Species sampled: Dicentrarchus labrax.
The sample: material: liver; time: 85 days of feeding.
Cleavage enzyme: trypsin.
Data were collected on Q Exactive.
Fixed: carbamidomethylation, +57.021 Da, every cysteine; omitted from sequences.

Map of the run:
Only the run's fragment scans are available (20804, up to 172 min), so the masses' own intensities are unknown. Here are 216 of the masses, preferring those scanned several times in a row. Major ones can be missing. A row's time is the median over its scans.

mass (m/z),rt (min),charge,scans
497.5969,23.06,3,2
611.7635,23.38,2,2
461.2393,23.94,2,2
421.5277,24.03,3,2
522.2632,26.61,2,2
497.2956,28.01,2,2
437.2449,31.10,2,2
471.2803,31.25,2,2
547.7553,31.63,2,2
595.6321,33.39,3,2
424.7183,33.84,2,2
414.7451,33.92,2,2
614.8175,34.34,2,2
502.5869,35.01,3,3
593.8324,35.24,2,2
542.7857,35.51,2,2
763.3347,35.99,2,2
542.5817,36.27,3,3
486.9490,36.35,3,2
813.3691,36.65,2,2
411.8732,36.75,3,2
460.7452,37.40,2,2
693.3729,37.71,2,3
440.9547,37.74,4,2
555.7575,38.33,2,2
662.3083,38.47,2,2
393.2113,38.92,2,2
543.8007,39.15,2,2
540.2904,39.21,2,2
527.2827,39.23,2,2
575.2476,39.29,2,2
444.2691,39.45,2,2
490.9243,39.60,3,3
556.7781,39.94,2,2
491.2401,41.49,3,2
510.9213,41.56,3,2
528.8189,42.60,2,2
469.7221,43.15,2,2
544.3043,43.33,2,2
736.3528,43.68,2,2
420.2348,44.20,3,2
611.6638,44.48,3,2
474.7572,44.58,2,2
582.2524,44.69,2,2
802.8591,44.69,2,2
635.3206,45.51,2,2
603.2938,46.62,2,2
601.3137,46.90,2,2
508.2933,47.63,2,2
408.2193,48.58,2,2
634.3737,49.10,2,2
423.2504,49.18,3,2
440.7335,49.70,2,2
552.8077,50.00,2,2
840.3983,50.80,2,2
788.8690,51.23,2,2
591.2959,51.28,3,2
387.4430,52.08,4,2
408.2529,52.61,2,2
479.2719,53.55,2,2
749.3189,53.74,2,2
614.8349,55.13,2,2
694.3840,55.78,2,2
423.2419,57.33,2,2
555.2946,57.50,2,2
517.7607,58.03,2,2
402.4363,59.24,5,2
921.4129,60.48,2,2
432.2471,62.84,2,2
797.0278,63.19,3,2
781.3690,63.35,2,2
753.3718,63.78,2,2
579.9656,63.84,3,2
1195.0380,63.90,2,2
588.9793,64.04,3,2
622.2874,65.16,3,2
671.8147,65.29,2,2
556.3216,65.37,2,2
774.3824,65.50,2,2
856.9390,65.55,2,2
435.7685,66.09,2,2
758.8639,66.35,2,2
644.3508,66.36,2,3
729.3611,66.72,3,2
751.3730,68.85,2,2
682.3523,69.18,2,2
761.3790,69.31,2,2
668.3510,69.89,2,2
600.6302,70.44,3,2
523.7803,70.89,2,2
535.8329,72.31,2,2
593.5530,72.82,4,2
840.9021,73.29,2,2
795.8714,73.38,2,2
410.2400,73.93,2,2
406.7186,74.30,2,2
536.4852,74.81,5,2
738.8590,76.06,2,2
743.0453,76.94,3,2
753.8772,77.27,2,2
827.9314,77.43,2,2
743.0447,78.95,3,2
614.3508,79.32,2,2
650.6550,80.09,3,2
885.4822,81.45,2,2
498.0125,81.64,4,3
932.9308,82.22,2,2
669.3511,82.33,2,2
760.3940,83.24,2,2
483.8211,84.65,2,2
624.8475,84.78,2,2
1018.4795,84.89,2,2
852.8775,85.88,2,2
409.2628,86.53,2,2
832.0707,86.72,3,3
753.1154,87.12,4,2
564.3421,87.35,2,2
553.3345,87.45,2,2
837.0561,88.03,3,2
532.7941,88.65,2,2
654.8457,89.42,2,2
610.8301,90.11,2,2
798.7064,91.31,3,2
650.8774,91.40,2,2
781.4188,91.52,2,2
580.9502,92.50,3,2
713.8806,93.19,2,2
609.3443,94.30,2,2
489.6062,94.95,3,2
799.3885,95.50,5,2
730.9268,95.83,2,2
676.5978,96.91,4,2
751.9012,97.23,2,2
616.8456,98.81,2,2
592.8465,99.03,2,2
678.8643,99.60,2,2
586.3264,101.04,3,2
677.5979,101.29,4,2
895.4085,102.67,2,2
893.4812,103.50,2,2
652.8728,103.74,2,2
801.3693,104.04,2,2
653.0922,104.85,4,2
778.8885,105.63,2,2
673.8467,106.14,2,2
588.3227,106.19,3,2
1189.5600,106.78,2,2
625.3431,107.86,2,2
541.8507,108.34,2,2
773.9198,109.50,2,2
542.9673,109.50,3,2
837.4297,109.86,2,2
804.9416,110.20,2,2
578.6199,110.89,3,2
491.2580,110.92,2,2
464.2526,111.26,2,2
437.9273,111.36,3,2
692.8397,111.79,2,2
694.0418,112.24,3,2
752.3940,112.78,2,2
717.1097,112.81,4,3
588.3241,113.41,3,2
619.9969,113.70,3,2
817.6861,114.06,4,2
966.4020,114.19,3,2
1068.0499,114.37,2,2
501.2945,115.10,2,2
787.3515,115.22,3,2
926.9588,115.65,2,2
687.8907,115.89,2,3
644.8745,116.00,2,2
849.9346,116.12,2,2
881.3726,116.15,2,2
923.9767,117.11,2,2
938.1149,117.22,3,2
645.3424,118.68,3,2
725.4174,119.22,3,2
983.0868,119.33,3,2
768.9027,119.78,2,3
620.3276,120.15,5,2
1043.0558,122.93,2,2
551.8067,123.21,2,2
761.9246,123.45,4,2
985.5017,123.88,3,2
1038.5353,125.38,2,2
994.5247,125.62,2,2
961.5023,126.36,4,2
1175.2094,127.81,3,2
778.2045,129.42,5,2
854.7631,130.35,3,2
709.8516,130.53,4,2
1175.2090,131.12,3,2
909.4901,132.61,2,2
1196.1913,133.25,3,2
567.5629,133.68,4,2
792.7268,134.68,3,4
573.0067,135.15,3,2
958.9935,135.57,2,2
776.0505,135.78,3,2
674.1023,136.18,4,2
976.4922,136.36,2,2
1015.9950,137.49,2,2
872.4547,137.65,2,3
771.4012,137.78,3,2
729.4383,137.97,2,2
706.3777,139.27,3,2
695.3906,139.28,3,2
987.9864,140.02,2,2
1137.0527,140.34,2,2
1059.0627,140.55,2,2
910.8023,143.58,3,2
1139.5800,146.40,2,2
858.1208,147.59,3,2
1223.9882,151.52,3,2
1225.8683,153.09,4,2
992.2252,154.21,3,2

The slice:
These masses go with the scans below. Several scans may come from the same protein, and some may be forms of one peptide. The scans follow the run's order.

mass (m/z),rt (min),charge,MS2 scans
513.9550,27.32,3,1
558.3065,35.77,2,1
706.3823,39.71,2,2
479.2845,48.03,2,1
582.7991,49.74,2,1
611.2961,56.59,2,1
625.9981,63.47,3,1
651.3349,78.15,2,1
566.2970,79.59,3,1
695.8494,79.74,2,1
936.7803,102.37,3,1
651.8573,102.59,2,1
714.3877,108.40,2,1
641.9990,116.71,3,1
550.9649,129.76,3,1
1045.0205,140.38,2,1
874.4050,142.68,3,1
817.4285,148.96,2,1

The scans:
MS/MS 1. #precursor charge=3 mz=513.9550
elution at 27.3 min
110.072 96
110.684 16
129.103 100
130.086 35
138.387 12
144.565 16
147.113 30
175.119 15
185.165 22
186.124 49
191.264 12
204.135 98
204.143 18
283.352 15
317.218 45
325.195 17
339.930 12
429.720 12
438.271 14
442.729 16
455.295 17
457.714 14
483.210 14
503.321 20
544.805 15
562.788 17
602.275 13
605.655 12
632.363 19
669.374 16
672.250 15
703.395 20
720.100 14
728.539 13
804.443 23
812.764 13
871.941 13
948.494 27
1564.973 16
Labelled peaks: 147.113 is y1 +K, 204.135 is y2 +G, 317.218 is y3 +L, 503.321 is y5 +SV, 632.363 is y6 +E, 703.395 is y7 +A, 804.443 is y8 +T, 948.494 is y10 +GS, 455.295 is b4, 325.195 is b6(2+) +HG, 562.788 is b11(2+), 129.103 is y1-18, 130.086 is y1-17, 186.124 is y2-18, 438.271 is b4-17, 110.072 is imm H
Likeliest peptide: KNVLHGSTAESVLGK - firm, 99%

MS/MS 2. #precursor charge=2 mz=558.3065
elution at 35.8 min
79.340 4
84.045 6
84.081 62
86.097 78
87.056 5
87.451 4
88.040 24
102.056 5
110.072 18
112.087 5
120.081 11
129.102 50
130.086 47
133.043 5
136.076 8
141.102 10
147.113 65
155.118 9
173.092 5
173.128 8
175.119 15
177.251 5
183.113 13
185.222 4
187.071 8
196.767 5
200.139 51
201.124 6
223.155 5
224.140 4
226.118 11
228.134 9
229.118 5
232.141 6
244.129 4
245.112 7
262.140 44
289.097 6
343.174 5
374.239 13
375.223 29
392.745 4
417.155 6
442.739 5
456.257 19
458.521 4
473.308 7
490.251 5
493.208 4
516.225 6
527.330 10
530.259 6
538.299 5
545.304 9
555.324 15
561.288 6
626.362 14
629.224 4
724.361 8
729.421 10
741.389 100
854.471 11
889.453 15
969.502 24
Labelled peaks: 147.113 is y1 +K, 262.140 is y2 +D, 375.223 is y3 +L, 490.251 is y4 +D, 561.288 is y5 +A, 343.174 is b3 +RDA, 456.257 is b4 +I, 555.324 is b5 +V, 626.362 is b6 +A, 741.389 is b7 +D, 854.471 is b8 +L, 969.502 is b9 +D, 129.102 is y1-18, 130.086 is y1-17, 244.129 is y2-18, 245.112 is y2-17, 538.299 is b5-17, 724.361 is b7-17, 527.330 is a5, 187.071 is int DA, 201.124 is int DL-28, 229.118 is int DL, 84.081 is imm K-17, 86.097 is imm L/I, 88.040 is imm D, 112.087 is imm R-17
Likeliest peptide: RDAIVADLDK - firm, 99%
Probable co-eluting peptide: NICQQVNIK, charge 2, m/z 558.80; its peaks: 228.134 is b2, 374.239 is y3, 473.308 is y4, 516.225 is b4, 729.421 is y6, 889.453 is y7

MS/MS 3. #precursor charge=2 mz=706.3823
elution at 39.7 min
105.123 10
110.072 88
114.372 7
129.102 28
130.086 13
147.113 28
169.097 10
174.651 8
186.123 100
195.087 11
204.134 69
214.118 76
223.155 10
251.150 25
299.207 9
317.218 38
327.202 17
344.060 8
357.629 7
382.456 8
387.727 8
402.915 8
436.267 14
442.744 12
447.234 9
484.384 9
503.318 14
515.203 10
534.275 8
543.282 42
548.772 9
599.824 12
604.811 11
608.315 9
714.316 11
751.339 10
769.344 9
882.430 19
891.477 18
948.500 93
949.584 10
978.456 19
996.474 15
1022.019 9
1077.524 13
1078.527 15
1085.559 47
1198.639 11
Relative to scan 1, this peptide measures about 128.09 Da lighter. The peaks in common include that scan's y1, y2, y3, y5 and y10. Shifted by that mass: that scan's b4 to 327.202 (b3 here).
Labelled peaks: 147.113 is y1 +K, 204.134 is y2 +G, 317.218 is y3 +L, 503.318 is y5 +SV, 891.477 is y9, 948.500 is y10 +G, 1085.559 is y11 +H, 543.282 is y11(2+), 1198.639 is y12 +L, 599.824 is y12(2+), 214.118 is b2 +NV, 327.202 is b3 +L, 608.315 is b6 +HGS, 996.474 is b10, 604.811 is b12(2+) +VL, 129.102 is y1-18, 130.086 is y1-17, 534.275 is y11-18(2+), 447.234 is b4-17, 978.456 is b10-18, 1077.524 is b11-18, 186.123 is a2, 299.207 is a3, 195.087 is int HG, 223.155 is int LH-28, 251.150 is int LH, 110.072 is imm H, 1078.527 is b11-18 M+1
Likeliest peptide: NVLHGSTAESVLGK - firm, 99%

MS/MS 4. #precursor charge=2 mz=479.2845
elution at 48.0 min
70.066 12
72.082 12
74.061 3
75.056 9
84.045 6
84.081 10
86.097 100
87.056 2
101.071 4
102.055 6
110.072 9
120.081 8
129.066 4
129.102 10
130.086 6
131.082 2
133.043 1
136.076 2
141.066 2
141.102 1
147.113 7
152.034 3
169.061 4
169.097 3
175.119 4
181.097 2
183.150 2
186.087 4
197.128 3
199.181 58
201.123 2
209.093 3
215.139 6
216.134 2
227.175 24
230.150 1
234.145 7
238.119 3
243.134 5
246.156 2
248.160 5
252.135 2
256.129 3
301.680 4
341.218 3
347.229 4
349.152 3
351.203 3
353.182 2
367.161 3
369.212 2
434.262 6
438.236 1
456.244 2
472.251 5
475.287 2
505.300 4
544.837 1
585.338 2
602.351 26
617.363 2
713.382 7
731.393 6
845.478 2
Labelled peaks: 147.113 is y1 +K, 234.145 is y2 +S, 347.229 is y3 +L, 434.262 is y4 +S, 505.300 is y5 +A, 602.351 is y6 +P, 301.680 is y6(2+), 731.393 is y7 +E, 227.175 is b2 +LL, 129.102 is y1-18, 130.086 is y1-17, 216.134 is y2-18, 713.382 is y7-18, 199.181 is a2, 141.102 is int PA-28, 169.097 is int PA, 201.123 is int SL, 215.139 is int LE-28, 238.119 is int PAS-18, 243.134 is int LE, 256.129 is int PAS, 369.212 is int PASL, 456.244 is int PASLS, 70.066 is imm P, 84.045 is imm E-18, 84.081 is imm K-17, 86.097 is imm L/I, 102.055 is imm E
Likeliest peptide: LLEPASLSK - firm, 99%

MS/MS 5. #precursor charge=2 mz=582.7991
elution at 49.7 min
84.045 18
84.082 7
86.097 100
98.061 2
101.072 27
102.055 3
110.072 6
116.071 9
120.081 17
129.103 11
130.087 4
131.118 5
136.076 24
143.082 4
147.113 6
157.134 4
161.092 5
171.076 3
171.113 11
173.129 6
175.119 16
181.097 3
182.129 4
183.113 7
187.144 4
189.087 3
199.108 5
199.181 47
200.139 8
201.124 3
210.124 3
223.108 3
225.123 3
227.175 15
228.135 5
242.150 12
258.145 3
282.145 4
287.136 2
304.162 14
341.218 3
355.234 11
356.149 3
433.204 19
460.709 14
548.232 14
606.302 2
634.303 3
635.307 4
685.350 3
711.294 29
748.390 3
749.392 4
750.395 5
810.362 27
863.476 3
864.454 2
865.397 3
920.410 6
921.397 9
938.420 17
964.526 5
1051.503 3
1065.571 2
Labelled peaks: 175.119 is y1 +R, 304.162 is y2 +E, 433.204 is y3 +E, 548.232 is y4 +D, 711.294 is y5 +Y, 356.149 is y5(2+), 810.362 is y6 +V, 938.420 is y7 +Q, 1051.503 is y8 +L, 227.175 is b2 +IL, 355.234 is b3 +Q, 287.136 is y2-17, 920.410 is y7-18, 921.397 is y7-17, 460.709 is y7-18(2+), 199.181 is a2, 200.139 is int QV-28, 228.135 is int QV, 242.150 is int LQ, 341.218 is int LQV, 84.045 is imm E-18, 86.097 is imm L/I, 101.072 is imm Q, 102.055 is imm E, 136.076 is imm Y
Likeliest peptide: ILQVYDEER - firm, 99%

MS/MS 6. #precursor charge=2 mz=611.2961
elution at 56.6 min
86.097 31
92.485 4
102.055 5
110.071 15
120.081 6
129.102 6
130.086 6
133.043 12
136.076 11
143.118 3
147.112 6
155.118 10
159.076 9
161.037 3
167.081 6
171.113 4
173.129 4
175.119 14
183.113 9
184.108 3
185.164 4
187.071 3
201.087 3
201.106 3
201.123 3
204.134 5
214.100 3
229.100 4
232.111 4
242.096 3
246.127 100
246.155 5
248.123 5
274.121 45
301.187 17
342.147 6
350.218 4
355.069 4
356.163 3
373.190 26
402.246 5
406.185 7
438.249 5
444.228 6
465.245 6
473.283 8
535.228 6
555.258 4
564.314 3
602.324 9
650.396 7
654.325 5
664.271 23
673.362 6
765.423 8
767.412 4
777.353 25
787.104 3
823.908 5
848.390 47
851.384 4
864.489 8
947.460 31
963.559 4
Labelled peaks: 175.119 is y1 +R, 246.155 is y2 +A, 406.185 is y3 +C, 535.228 is y4 +E, 664.271 is y5 +E, 777.353 is y6 +I, 848.390 is y7 +A, 947.460 is y8 +V, 274.121 is b2 +CL, 373.190 is b3 +V, 444.228 is b4 +A, 133.043 is a1, 246.127 is a2, 143.118 is int VA-28, 171.113 is int VA, 86.097 is imm L/I, 102.055 is imm E
Likeliest peptide: CLVAIEECAR via the M+1 peak - firm, 99%

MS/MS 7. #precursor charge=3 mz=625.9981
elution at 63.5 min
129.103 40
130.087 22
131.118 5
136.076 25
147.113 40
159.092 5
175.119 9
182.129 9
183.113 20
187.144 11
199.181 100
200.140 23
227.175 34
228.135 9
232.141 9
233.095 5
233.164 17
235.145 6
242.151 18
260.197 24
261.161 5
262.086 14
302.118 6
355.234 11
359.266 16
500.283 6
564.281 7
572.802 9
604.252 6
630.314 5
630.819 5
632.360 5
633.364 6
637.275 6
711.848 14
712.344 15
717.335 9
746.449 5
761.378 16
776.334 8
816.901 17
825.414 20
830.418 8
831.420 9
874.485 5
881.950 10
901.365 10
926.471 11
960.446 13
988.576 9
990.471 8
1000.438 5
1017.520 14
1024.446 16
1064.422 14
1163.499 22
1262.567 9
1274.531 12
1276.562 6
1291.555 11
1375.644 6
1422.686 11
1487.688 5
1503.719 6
Relative to scan 5, this peptide measures about 711.39 Da heavier. Recurring here: that scan's b2 and b3. Shifted by that mass, divided by the ion's charge: that scan's y5 to 1422.686 (y11 here), y5(2+) to 711.848 (y11(2+) here).
Labelled peaks: 147.113 is y1 +K, 260.197 is y2 +L, 359.266 is y3 +V, 572.802 is y9(2+), 630.314 is y10(2+) +D, 1422.686 is y11 +Y, 711.848 is y11(2+), 761.378 is y12(2+) +V, 825.414 is y13(2+) +Q, 881.950 is y14(2+) +L, 227.175 is b2 +IL, 355.234 is b3 +Q, 990.471 is b8, 129.103 is y1-18, 130.087 is y1-17, 564.281 is y9-17(2+), 816.901 is y13-17(2+), 199.181 is a2, 200.140 is int QV-28, 228.135 is int QV, 242.151 is int LQ, 136.076 is imm Y, 630.819 is y10(2+) M+1, 712.344 is y11(2+) M+1
Likeliest peptide: ILQVYDEERQQDVLK - firm, 99%

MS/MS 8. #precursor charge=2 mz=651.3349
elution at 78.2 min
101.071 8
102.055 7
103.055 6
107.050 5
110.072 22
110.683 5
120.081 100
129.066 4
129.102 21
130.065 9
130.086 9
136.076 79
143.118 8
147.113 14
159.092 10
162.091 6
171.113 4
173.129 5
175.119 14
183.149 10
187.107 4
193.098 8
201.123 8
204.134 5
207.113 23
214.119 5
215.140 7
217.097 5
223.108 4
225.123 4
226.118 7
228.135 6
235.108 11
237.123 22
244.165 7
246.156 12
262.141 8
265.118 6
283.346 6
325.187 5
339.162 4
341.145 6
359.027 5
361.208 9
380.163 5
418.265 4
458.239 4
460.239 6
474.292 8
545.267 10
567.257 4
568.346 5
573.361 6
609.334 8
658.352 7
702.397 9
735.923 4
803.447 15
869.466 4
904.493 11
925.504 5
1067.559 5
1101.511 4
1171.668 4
Labelled peaks: 147.113 is y1 +K, 262.141 is y2 +D, 361.208 is y3 +V, 474.292 is y4 +L, 573.361 is y5 +V, 702.397 is y6 +E, 803.447 is y7 +T, 904.493 is y8 +T, 1067.559 is y9 +Y, 235.108 is b2 +FS, 129.102 is y1-18, 130.086 is y1-17, 217.097 is b2-18, 380.163 is b3-18, 207.113 is a2, 237.123 is int YT-28, 265.118 is int YT, 102.055 is imm E, 120.081 is imm F, 136.076 is imm Y
Likeliest peptide: FSYTTEVLVDK - firm, 99%

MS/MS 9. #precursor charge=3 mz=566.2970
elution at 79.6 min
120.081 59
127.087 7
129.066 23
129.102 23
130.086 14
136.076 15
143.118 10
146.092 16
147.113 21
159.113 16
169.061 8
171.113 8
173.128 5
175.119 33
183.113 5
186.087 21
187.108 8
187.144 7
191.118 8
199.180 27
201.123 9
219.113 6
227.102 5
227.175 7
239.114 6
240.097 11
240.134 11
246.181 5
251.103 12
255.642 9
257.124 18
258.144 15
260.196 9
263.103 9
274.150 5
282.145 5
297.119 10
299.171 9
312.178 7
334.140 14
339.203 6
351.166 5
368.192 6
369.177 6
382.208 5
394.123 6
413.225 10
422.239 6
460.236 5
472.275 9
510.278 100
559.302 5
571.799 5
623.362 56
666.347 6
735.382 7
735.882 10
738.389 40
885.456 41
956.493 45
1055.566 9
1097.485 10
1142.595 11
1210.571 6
Labelled peaks: 175.119 is y1 +R, 312.178 is y2 +H, 413.225 is y3 +T, 510.278 is y4 +P, 255.642 is y4(2+), 623.362 is y5 +L, 738.389 is y6 +D, 885.456 is y7 +F, 956.493 is y8 +A, 1055.566 is y9 +V, 1142.595 is y10 +S, 571.799 is y10(2+), 129.066 is b2 +AG, 257.124 is b3 +Q, 239.114 is b3-18, 240.097 is b3-17, 143.118 is int GL-28, 159.113 is int SV-28, 171.113 is int GL, 173.128 is int LS-28, 183.113 is int LS-18, 186.087 is int GQ, 187.108 is int SV, 191.118 is int AF-28, 201.123 is int LS, 219.113 is int AF, 240.134 is int GLS-18, 258.144 is int GLS, 263.103 is int FD, 299.171 is int QGL, 334.140 is int AFD, 120.081 is imm F
Likeliest peptide: AGQQGLSVAFDLPTHR - firm, 99%

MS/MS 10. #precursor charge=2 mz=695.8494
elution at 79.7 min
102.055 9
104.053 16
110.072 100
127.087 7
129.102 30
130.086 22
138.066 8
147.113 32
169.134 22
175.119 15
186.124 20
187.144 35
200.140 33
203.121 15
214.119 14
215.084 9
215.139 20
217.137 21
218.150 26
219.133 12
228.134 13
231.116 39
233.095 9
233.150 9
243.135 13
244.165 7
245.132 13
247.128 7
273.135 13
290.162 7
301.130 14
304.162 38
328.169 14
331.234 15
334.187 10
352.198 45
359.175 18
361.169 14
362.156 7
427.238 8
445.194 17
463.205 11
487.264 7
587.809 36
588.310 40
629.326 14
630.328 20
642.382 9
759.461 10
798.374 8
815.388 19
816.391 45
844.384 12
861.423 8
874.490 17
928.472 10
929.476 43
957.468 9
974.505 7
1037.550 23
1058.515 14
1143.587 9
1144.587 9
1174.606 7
Labelled peaks: 147.113 is y1 +K, 244.165 is y2 +P, 228.134 is b2 +NI, 129.102 is y1-18, 130.086 is y1-17, 200.140 is a2, 102.055 is imm E
Likeliest peptide: NILEEAQGYEPK - tentative, 40%; or MVSPIESAEDLAK via the M+1 peak - speculative, 10%

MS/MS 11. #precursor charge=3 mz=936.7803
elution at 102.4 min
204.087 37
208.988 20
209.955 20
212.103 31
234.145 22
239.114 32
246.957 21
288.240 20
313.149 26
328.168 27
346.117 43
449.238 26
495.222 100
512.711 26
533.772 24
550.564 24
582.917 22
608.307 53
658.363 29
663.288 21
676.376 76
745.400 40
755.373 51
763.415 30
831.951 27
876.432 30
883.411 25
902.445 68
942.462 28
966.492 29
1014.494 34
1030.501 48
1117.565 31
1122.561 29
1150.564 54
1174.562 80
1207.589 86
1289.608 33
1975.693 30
Labelled peaks: none
Likeliest peptide: not identified

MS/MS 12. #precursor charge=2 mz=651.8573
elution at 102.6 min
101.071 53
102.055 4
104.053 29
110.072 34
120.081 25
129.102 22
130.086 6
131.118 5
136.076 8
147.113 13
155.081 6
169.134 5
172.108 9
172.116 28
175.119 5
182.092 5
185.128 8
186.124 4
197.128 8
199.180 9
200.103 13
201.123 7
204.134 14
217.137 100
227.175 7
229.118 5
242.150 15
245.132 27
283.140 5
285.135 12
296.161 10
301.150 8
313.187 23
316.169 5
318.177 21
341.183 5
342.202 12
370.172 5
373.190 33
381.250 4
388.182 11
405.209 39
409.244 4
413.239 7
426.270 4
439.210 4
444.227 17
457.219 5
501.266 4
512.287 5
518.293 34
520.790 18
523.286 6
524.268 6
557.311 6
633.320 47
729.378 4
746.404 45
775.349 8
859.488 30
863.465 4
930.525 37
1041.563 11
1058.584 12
Labelled peaks: 147.113 is y1 +K, 204.134 is y2 +G, 318.177 is y3 +N, 405.209 is y4 +S, 518.293 is y5 +I, 633.320 is y6 +D, 746.404 is y7 +L, 859.488 is y8 +L, 930.525 is y9 +A, 1058.584 is y10 +Q, 245.132 is b2 +ML, 373.190 is b3 +Q, 444.227 is b4 +A, 557.311 is b5 +L, 129.102 is y1-18, 130.086 is y1-17, 186.124 is y2-18, 301.150 is y3-17, 388.182 is y4-17, 501.266 is y5-17, 729.378 is y7-17, 1041.563 is y10-17, 520.790 is y10-18(2+), 217.137 is a2, 172.108 is int QA-28, 185.128 is int AL, 199.180 is int LL-28, 200.103 is int QA, 201.123 is int IS, 227.175 is int LL, 229.118 is int LD, 242.150 is int LQ, 313.187 is int LQA, 342.202 is int LLD, 413.239 is int ALLD, 426.270 is int LQAL, 101.071 is imm Q, 104.053 is imm M
Likeliest peptide: MLQALLDISNGK - firm, 99%

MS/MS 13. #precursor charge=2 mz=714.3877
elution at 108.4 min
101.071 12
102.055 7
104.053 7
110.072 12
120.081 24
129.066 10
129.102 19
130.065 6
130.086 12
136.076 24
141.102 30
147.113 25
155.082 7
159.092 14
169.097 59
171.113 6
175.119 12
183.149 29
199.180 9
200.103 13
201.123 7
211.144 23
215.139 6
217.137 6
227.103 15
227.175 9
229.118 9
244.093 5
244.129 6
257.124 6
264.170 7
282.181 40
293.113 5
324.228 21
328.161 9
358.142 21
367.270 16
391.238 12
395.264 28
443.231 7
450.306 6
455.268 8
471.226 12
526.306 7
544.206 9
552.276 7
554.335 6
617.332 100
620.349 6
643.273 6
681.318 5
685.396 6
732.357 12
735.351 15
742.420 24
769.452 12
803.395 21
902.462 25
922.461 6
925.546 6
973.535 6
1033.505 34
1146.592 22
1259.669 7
Labelled peaks: 147.113 is y1 +K, 391.238 is y3 +MI, 617.332 is y5 +PE, 732.357 is y6 +D, 803.395 is y7 +A, 902.462 is y8 +V, 1033.505 is y9 +M, 1146.592 is y10 +L, 1259.669 is y11 +I, 169.097 is b2 +AP, 282.181 is b3 +I, 395.264 is b4 +L, 526.306 is b5 +M, 129.102 is y1-18, 130.086 is y1-17, 264.170 is b3-18, 141.102 is a2, 367.270 is a4, 171.113 is int VA, 183.149 is int PI-28, 199.180 is int IL-28, 211.144 is int PI, 227.103 is int PE, 227.175 is int IL, 324.228 is int PIL, 358.142 is int PEM, 455.268 is int PILM, 471.226 is int PEMI, 554.335 is int PILMV, 102.055 is imm E, 104.053 is imm M
Likeliest peptide: APILMVADPEMIK - firm, 99%

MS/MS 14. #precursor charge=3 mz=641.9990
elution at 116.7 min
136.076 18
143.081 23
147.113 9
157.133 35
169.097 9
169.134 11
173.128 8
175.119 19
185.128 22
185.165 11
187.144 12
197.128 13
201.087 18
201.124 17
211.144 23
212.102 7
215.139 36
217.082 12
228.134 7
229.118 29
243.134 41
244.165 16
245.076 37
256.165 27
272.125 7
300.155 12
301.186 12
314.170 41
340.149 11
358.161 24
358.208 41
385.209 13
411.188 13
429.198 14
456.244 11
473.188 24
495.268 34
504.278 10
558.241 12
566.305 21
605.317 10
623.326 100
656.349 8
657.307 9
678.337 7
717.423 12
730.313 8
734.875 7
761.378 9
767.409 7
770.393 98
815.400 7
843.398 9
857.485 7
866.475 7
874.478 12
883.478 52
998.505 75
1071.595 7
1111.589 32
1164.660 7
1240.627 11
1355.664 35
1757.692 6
Labelled peaks: 147.113 is y1 +K, 244.165 is y2 +P, 301.186 is y3 +G, 358.208 is y4 +G, 495.268 is y5 +H, 566.305 is y6 +A, 623.326 is y7 +G, 770.393 is y8 +F, 883.478 is y9 +L, 998.505 is y10 +D, 1111.589 is y11 +L, 1240.627 is y12 +E, 1355.664 is y13 +D, 678.337 is y13(2+), 734.875 is y14(2+) +I, 143.081 is b2 +AA, 256.165 is b3 +L, 385.209 is b4 +E, 456.244 is b5 +A, 157.133 is int AL-28, 185.128 is int AL, 201.087 is int EA, 201.124 is int ID-28, 212.102 is int GGP, 215.139 is int LE-28, 217.082 is int DE-28, 229.118 is int ID, 243.134 is int LE, 245.076 is int DE, 300.155 is int AID, 314.170 is int ALE, 340.149 is int IDE-18, 358.161 is int IDE, 429.198 is int EAID, 473.188 is int DELD
Likeliest peptide: AALEAIDELDLFGAHGGPK - firm, 99%

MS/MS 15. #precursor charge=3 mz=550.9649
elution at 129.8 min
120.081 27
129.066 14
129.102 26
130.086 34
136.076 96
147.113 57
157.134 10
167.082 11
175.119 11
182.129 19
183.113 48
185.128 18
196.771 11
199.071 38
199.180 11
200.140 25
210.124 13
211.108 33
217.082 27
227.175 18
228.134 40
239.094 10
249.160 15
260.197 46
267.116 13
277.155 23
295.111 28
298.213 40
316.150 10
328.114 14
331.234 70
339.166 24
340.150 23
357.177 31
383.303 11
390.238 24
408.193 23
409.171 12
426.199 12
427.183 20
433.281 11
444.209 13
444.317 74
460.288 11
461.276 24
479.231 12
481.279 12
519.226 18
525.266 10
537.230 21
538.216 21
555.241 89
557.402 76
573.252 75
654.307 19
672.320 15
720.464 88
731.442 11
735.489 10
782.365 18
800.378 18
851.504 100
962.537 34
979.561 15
Labelled peaks: 147.113 is y1 +K, 260.197 is y2 +L, 331.234 is y3 +A, 444.317 is y4 +L, 557.402 is y5 +L, 720.464 is y6 +Y, 851.504 is y7 +M, 979.561 is y8 +Q, 228.134 is b2 +QV, 357.177 is b3 +E, 444.209 is b4 +S, 573.252 is b5 +E, 672.320 is b6 +V, 800.378 is b7 +Q, 129.102 is y1-18, 130.086 is y1-17, 962.537 is y8-17, 210.124 is b2-18, 211.108 is b2-17, 339.166 is b3-18, 340.150 is b3-17, 426.199 is b4-18, 427.183 is b4-17, 555.241 is b5-18, 654.307 is b6-18, 782.365 is b7-18, 200.140 is a2, 157.134 is int LA-28, 185.128 is int LA, 199.071 is int ES-18, 199.180 is int LL-28, 217.082 is int ES, 227.175 is int LL, 249.160 is int YL-28, 267.116 is int MY-28, 277.155 is int YL, 295.111 is int MY, 298.213 is int LLA, 316.150 is int VES, 390.238 is int YLL, 408.193 is int MYL, 461.276 is int YLLA, 136.076 is imm Y
Likeliest peptide: QVESEVQMYLLALK - firm, 99%

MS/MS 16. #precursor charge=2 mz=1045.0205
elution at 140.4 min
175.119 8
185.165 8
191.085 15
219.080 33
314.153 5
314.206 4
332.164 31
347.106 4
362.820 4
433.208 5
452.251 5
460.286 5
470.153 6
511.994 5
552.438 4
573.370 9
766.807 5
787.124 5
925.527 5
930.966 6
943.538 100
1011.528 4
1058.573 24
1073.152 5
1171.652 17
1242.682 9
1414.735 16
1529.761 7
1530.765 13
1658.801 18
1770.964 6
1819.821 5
Labelled peaks: 175.119 is y1 +R, 460.286 is y4 +ATL, 573.370 is y5 +L, 943.538 is y8 +PCI, 1058.573 is y9 +D, 1171.652 is y10 +L, 1242.682 is y11 +A, 1414.735 is y13 +GD, 1529.761 is y14 +D, 1658.801 is y15 +E, 219.080 is b2 +SM, 332.164 is b3 +L, 925.527 is y8-18, 314.153 is b3-18, 191.085 is a2
Likeliest peptide: SMLVEDGDALDPCILATLR - firm, 99%

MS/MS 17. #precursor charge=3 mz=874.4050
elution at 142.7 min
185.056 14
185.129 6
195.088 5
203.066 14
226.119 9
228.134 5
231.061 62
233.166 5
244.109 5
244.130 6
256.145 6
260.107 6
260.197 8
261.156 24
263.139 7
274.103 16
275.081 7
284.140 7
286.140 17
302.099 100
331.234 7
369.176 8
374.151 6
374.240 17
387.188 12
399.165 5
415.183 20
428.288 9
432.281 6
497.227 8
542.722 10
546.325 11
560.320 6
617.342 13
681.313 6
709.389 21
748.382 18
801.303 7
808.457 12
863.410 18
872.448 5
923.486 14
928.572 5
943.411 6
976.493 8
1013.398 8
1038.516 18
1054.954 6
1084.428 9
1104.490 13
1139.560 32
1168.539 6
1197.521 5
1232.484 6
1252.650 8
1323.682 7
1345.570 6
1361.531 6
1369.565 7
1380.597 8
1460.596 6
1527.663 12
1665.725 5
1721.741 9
Labelled peaks: 260.197 is y2 +LK, 331.234 is y3 +A, 432.281 is y4 +T, 546.325 is y5 +N, 709.389 is y6 +Y, 808.457 is y7 +V, 923.486 is y8 +D, 1038.516 is y9 +D, 1139.560 is y10 +T, 1252.650 is y11 +L, 1323.682 is y12 +A, 1168.539 is y21(2+), 286.140 is b3 +VAD, 1369.565 is b13, 399.165 is int DPW
Likeliest peptide: VADPWGGSHMMEALTDDVYNTALK - firm, 99%

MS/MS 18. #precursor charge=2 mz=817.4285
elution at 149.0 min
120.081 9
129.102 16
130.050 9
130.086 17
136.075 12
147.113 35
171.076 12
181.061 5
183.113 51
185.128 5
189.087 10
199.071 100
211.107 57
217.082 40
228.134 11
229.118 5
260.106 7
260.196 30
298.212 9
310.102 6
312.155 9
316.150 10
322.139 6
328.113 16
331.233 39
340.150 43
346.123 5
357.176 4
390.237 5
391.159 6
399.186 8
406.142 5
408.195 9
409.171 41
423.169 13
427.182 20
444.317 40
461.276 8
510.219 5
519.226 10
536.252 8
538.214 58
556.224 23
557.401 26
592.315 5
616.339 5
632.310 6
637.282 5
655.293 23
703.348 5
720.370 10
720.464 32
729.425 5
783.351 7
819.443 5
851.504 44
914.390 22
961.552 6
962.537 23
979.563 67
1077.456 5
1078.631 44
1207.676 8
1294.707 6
Against scan 15, the neutral mass is about 17.03 Da lighter. The peaks in common include scan 15's y1, y2, y3, y4, y5, y6, y7 and y8. Moved by the same mass: that scan's b2 to 211.107, b3 to 340.150, b4 to 427.182, b5 to 556.224, b6 to 655.293.
Labelled peaks: 147.113 is y1 +K, 260.196 is y2 +L, 331.233 is y3 +A, 444.317 is y4 +L, 557.401 is y5 +L, 720.464 is y6 +Y, 851.504 is y7 +M, 979.563 is y8 +Q, 1078.631 is y9 +V, 1207.676 is y10 +E, 1294.707 is y11 +S, 211.107 is b2 +(-17.03)-QV, 340.150 is b3 +E, 427.182 is b4 +S, 556.224 is b5 +E, 655.293 is b6 +V, 783.351 is b7 +Q, 914.390 is b8 +M, 1077.456 is b9 +Y, 129.102 is y1-18, 130.086 is y1-17, 962.537 is y8-17, 322.139 is b3-18, 409.171 is b4-18, 538.214 is b5-18, 637.282 is b6-18, 183.113 is a2, 312.155 is a3, 399.186 is a4, 185.128 is int LA, 189.087 is int ES-28, 199.071 is int ES-18, 217.082 is int ES, 228.134 is int VQ, 229.118 is int VE, 260.106 is int QM, 298.212 is int LLA, 316.150 is int VES, 328.113 is int ESE-18, 346.123 is int ESE, 357.176 is int EVQ, 390.237 is int YLL, 408.195 is int MYL, 423.169 is int QMY, 461.276 is int YLLA, 536.252 is int QMYL, 136.075 is imm Y
Likeliest peptide: (-17.03)-QVESEVQMYLLALK - firm, 99%

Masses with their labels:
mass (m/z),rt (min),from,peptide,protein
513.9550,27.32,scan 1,KNVLHGSTAESVLGK,mttp
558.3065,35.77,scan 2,RDAIVADLDK,Coatomer subunit epsilon (A0A8C4HGC4)
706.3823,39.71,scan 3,NVLHGSTAESVLGK,mttp
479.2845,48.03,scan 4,LLEPASLSK,mttp
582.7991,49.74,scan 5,ILQVYDEER,Sodium/potassium-transporting ATPase subunit beta (A0A8P4KIY0)
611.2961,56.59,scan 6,CLVAIEECAR via the M+1 peak,mmut
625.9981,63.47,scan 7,ILQVYDEERQQDVLK,Sodium/potassium-transporting ATPase subunit beta (A0A8P4KIY0)
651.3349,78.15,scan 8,FSYTTEVLVDK,mttp
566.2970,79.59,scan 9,AGQQGLSVAFDLPTHR,mmut
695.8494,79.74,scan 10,NILEEAQGYEPK (only a guess),"copb2, if the peptide is right"
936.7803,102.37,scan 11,no label,-
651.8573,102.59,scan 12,MLQALLDISNGK,mttp
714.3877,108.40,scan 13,APILMVADPEMIK,unspecific monooxygenase (A0A8C4EJG5)
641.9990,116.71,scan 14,AALEAIDELDLFGAHGGPK,phka2
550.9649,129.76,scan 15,QVESEVQMYLLALK,mttp
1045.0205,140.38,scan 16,SMLVEDGDALDPCILATLR,phka2
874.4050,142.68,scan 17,VADPWGGSHMMEALTDDVYNTALK,mmut
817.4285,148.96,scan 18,(-17.03)-QVESEVQMYLLALK,mttp

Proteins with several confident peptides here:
- Scans 1, 3, 4, 8, 12, 15 and 18: 6 peptides of Vitellogenin domain-containing protein (mttp, A0A8C4GF82). These scans cover residues 38-48, 101-115, 316-324, 409-420 and 467-480 of its 888 residues.
- Scans 5 and 7: 2 peptides of Sodium/potassium-transporting ATPase subunit beta (A0A8P4KIY0). These scans cover residues 107-121 of its 299 residues.
- Scans 6, 9 and 17: 3 peptides of Methylmalonyl-CoA mutase, mitochondrial (mmut, A0A8C4I3N6). These scans cover residues 133-148, 425-448 and 537-546 of its 754 residues.
- Scans 14 and 16: 2 peptides of Phosphorylase b kinase regulatory subunit (phka2, A0A8C4I745). These scans cover residues 207-225 and 569-587 of its 1229 residues.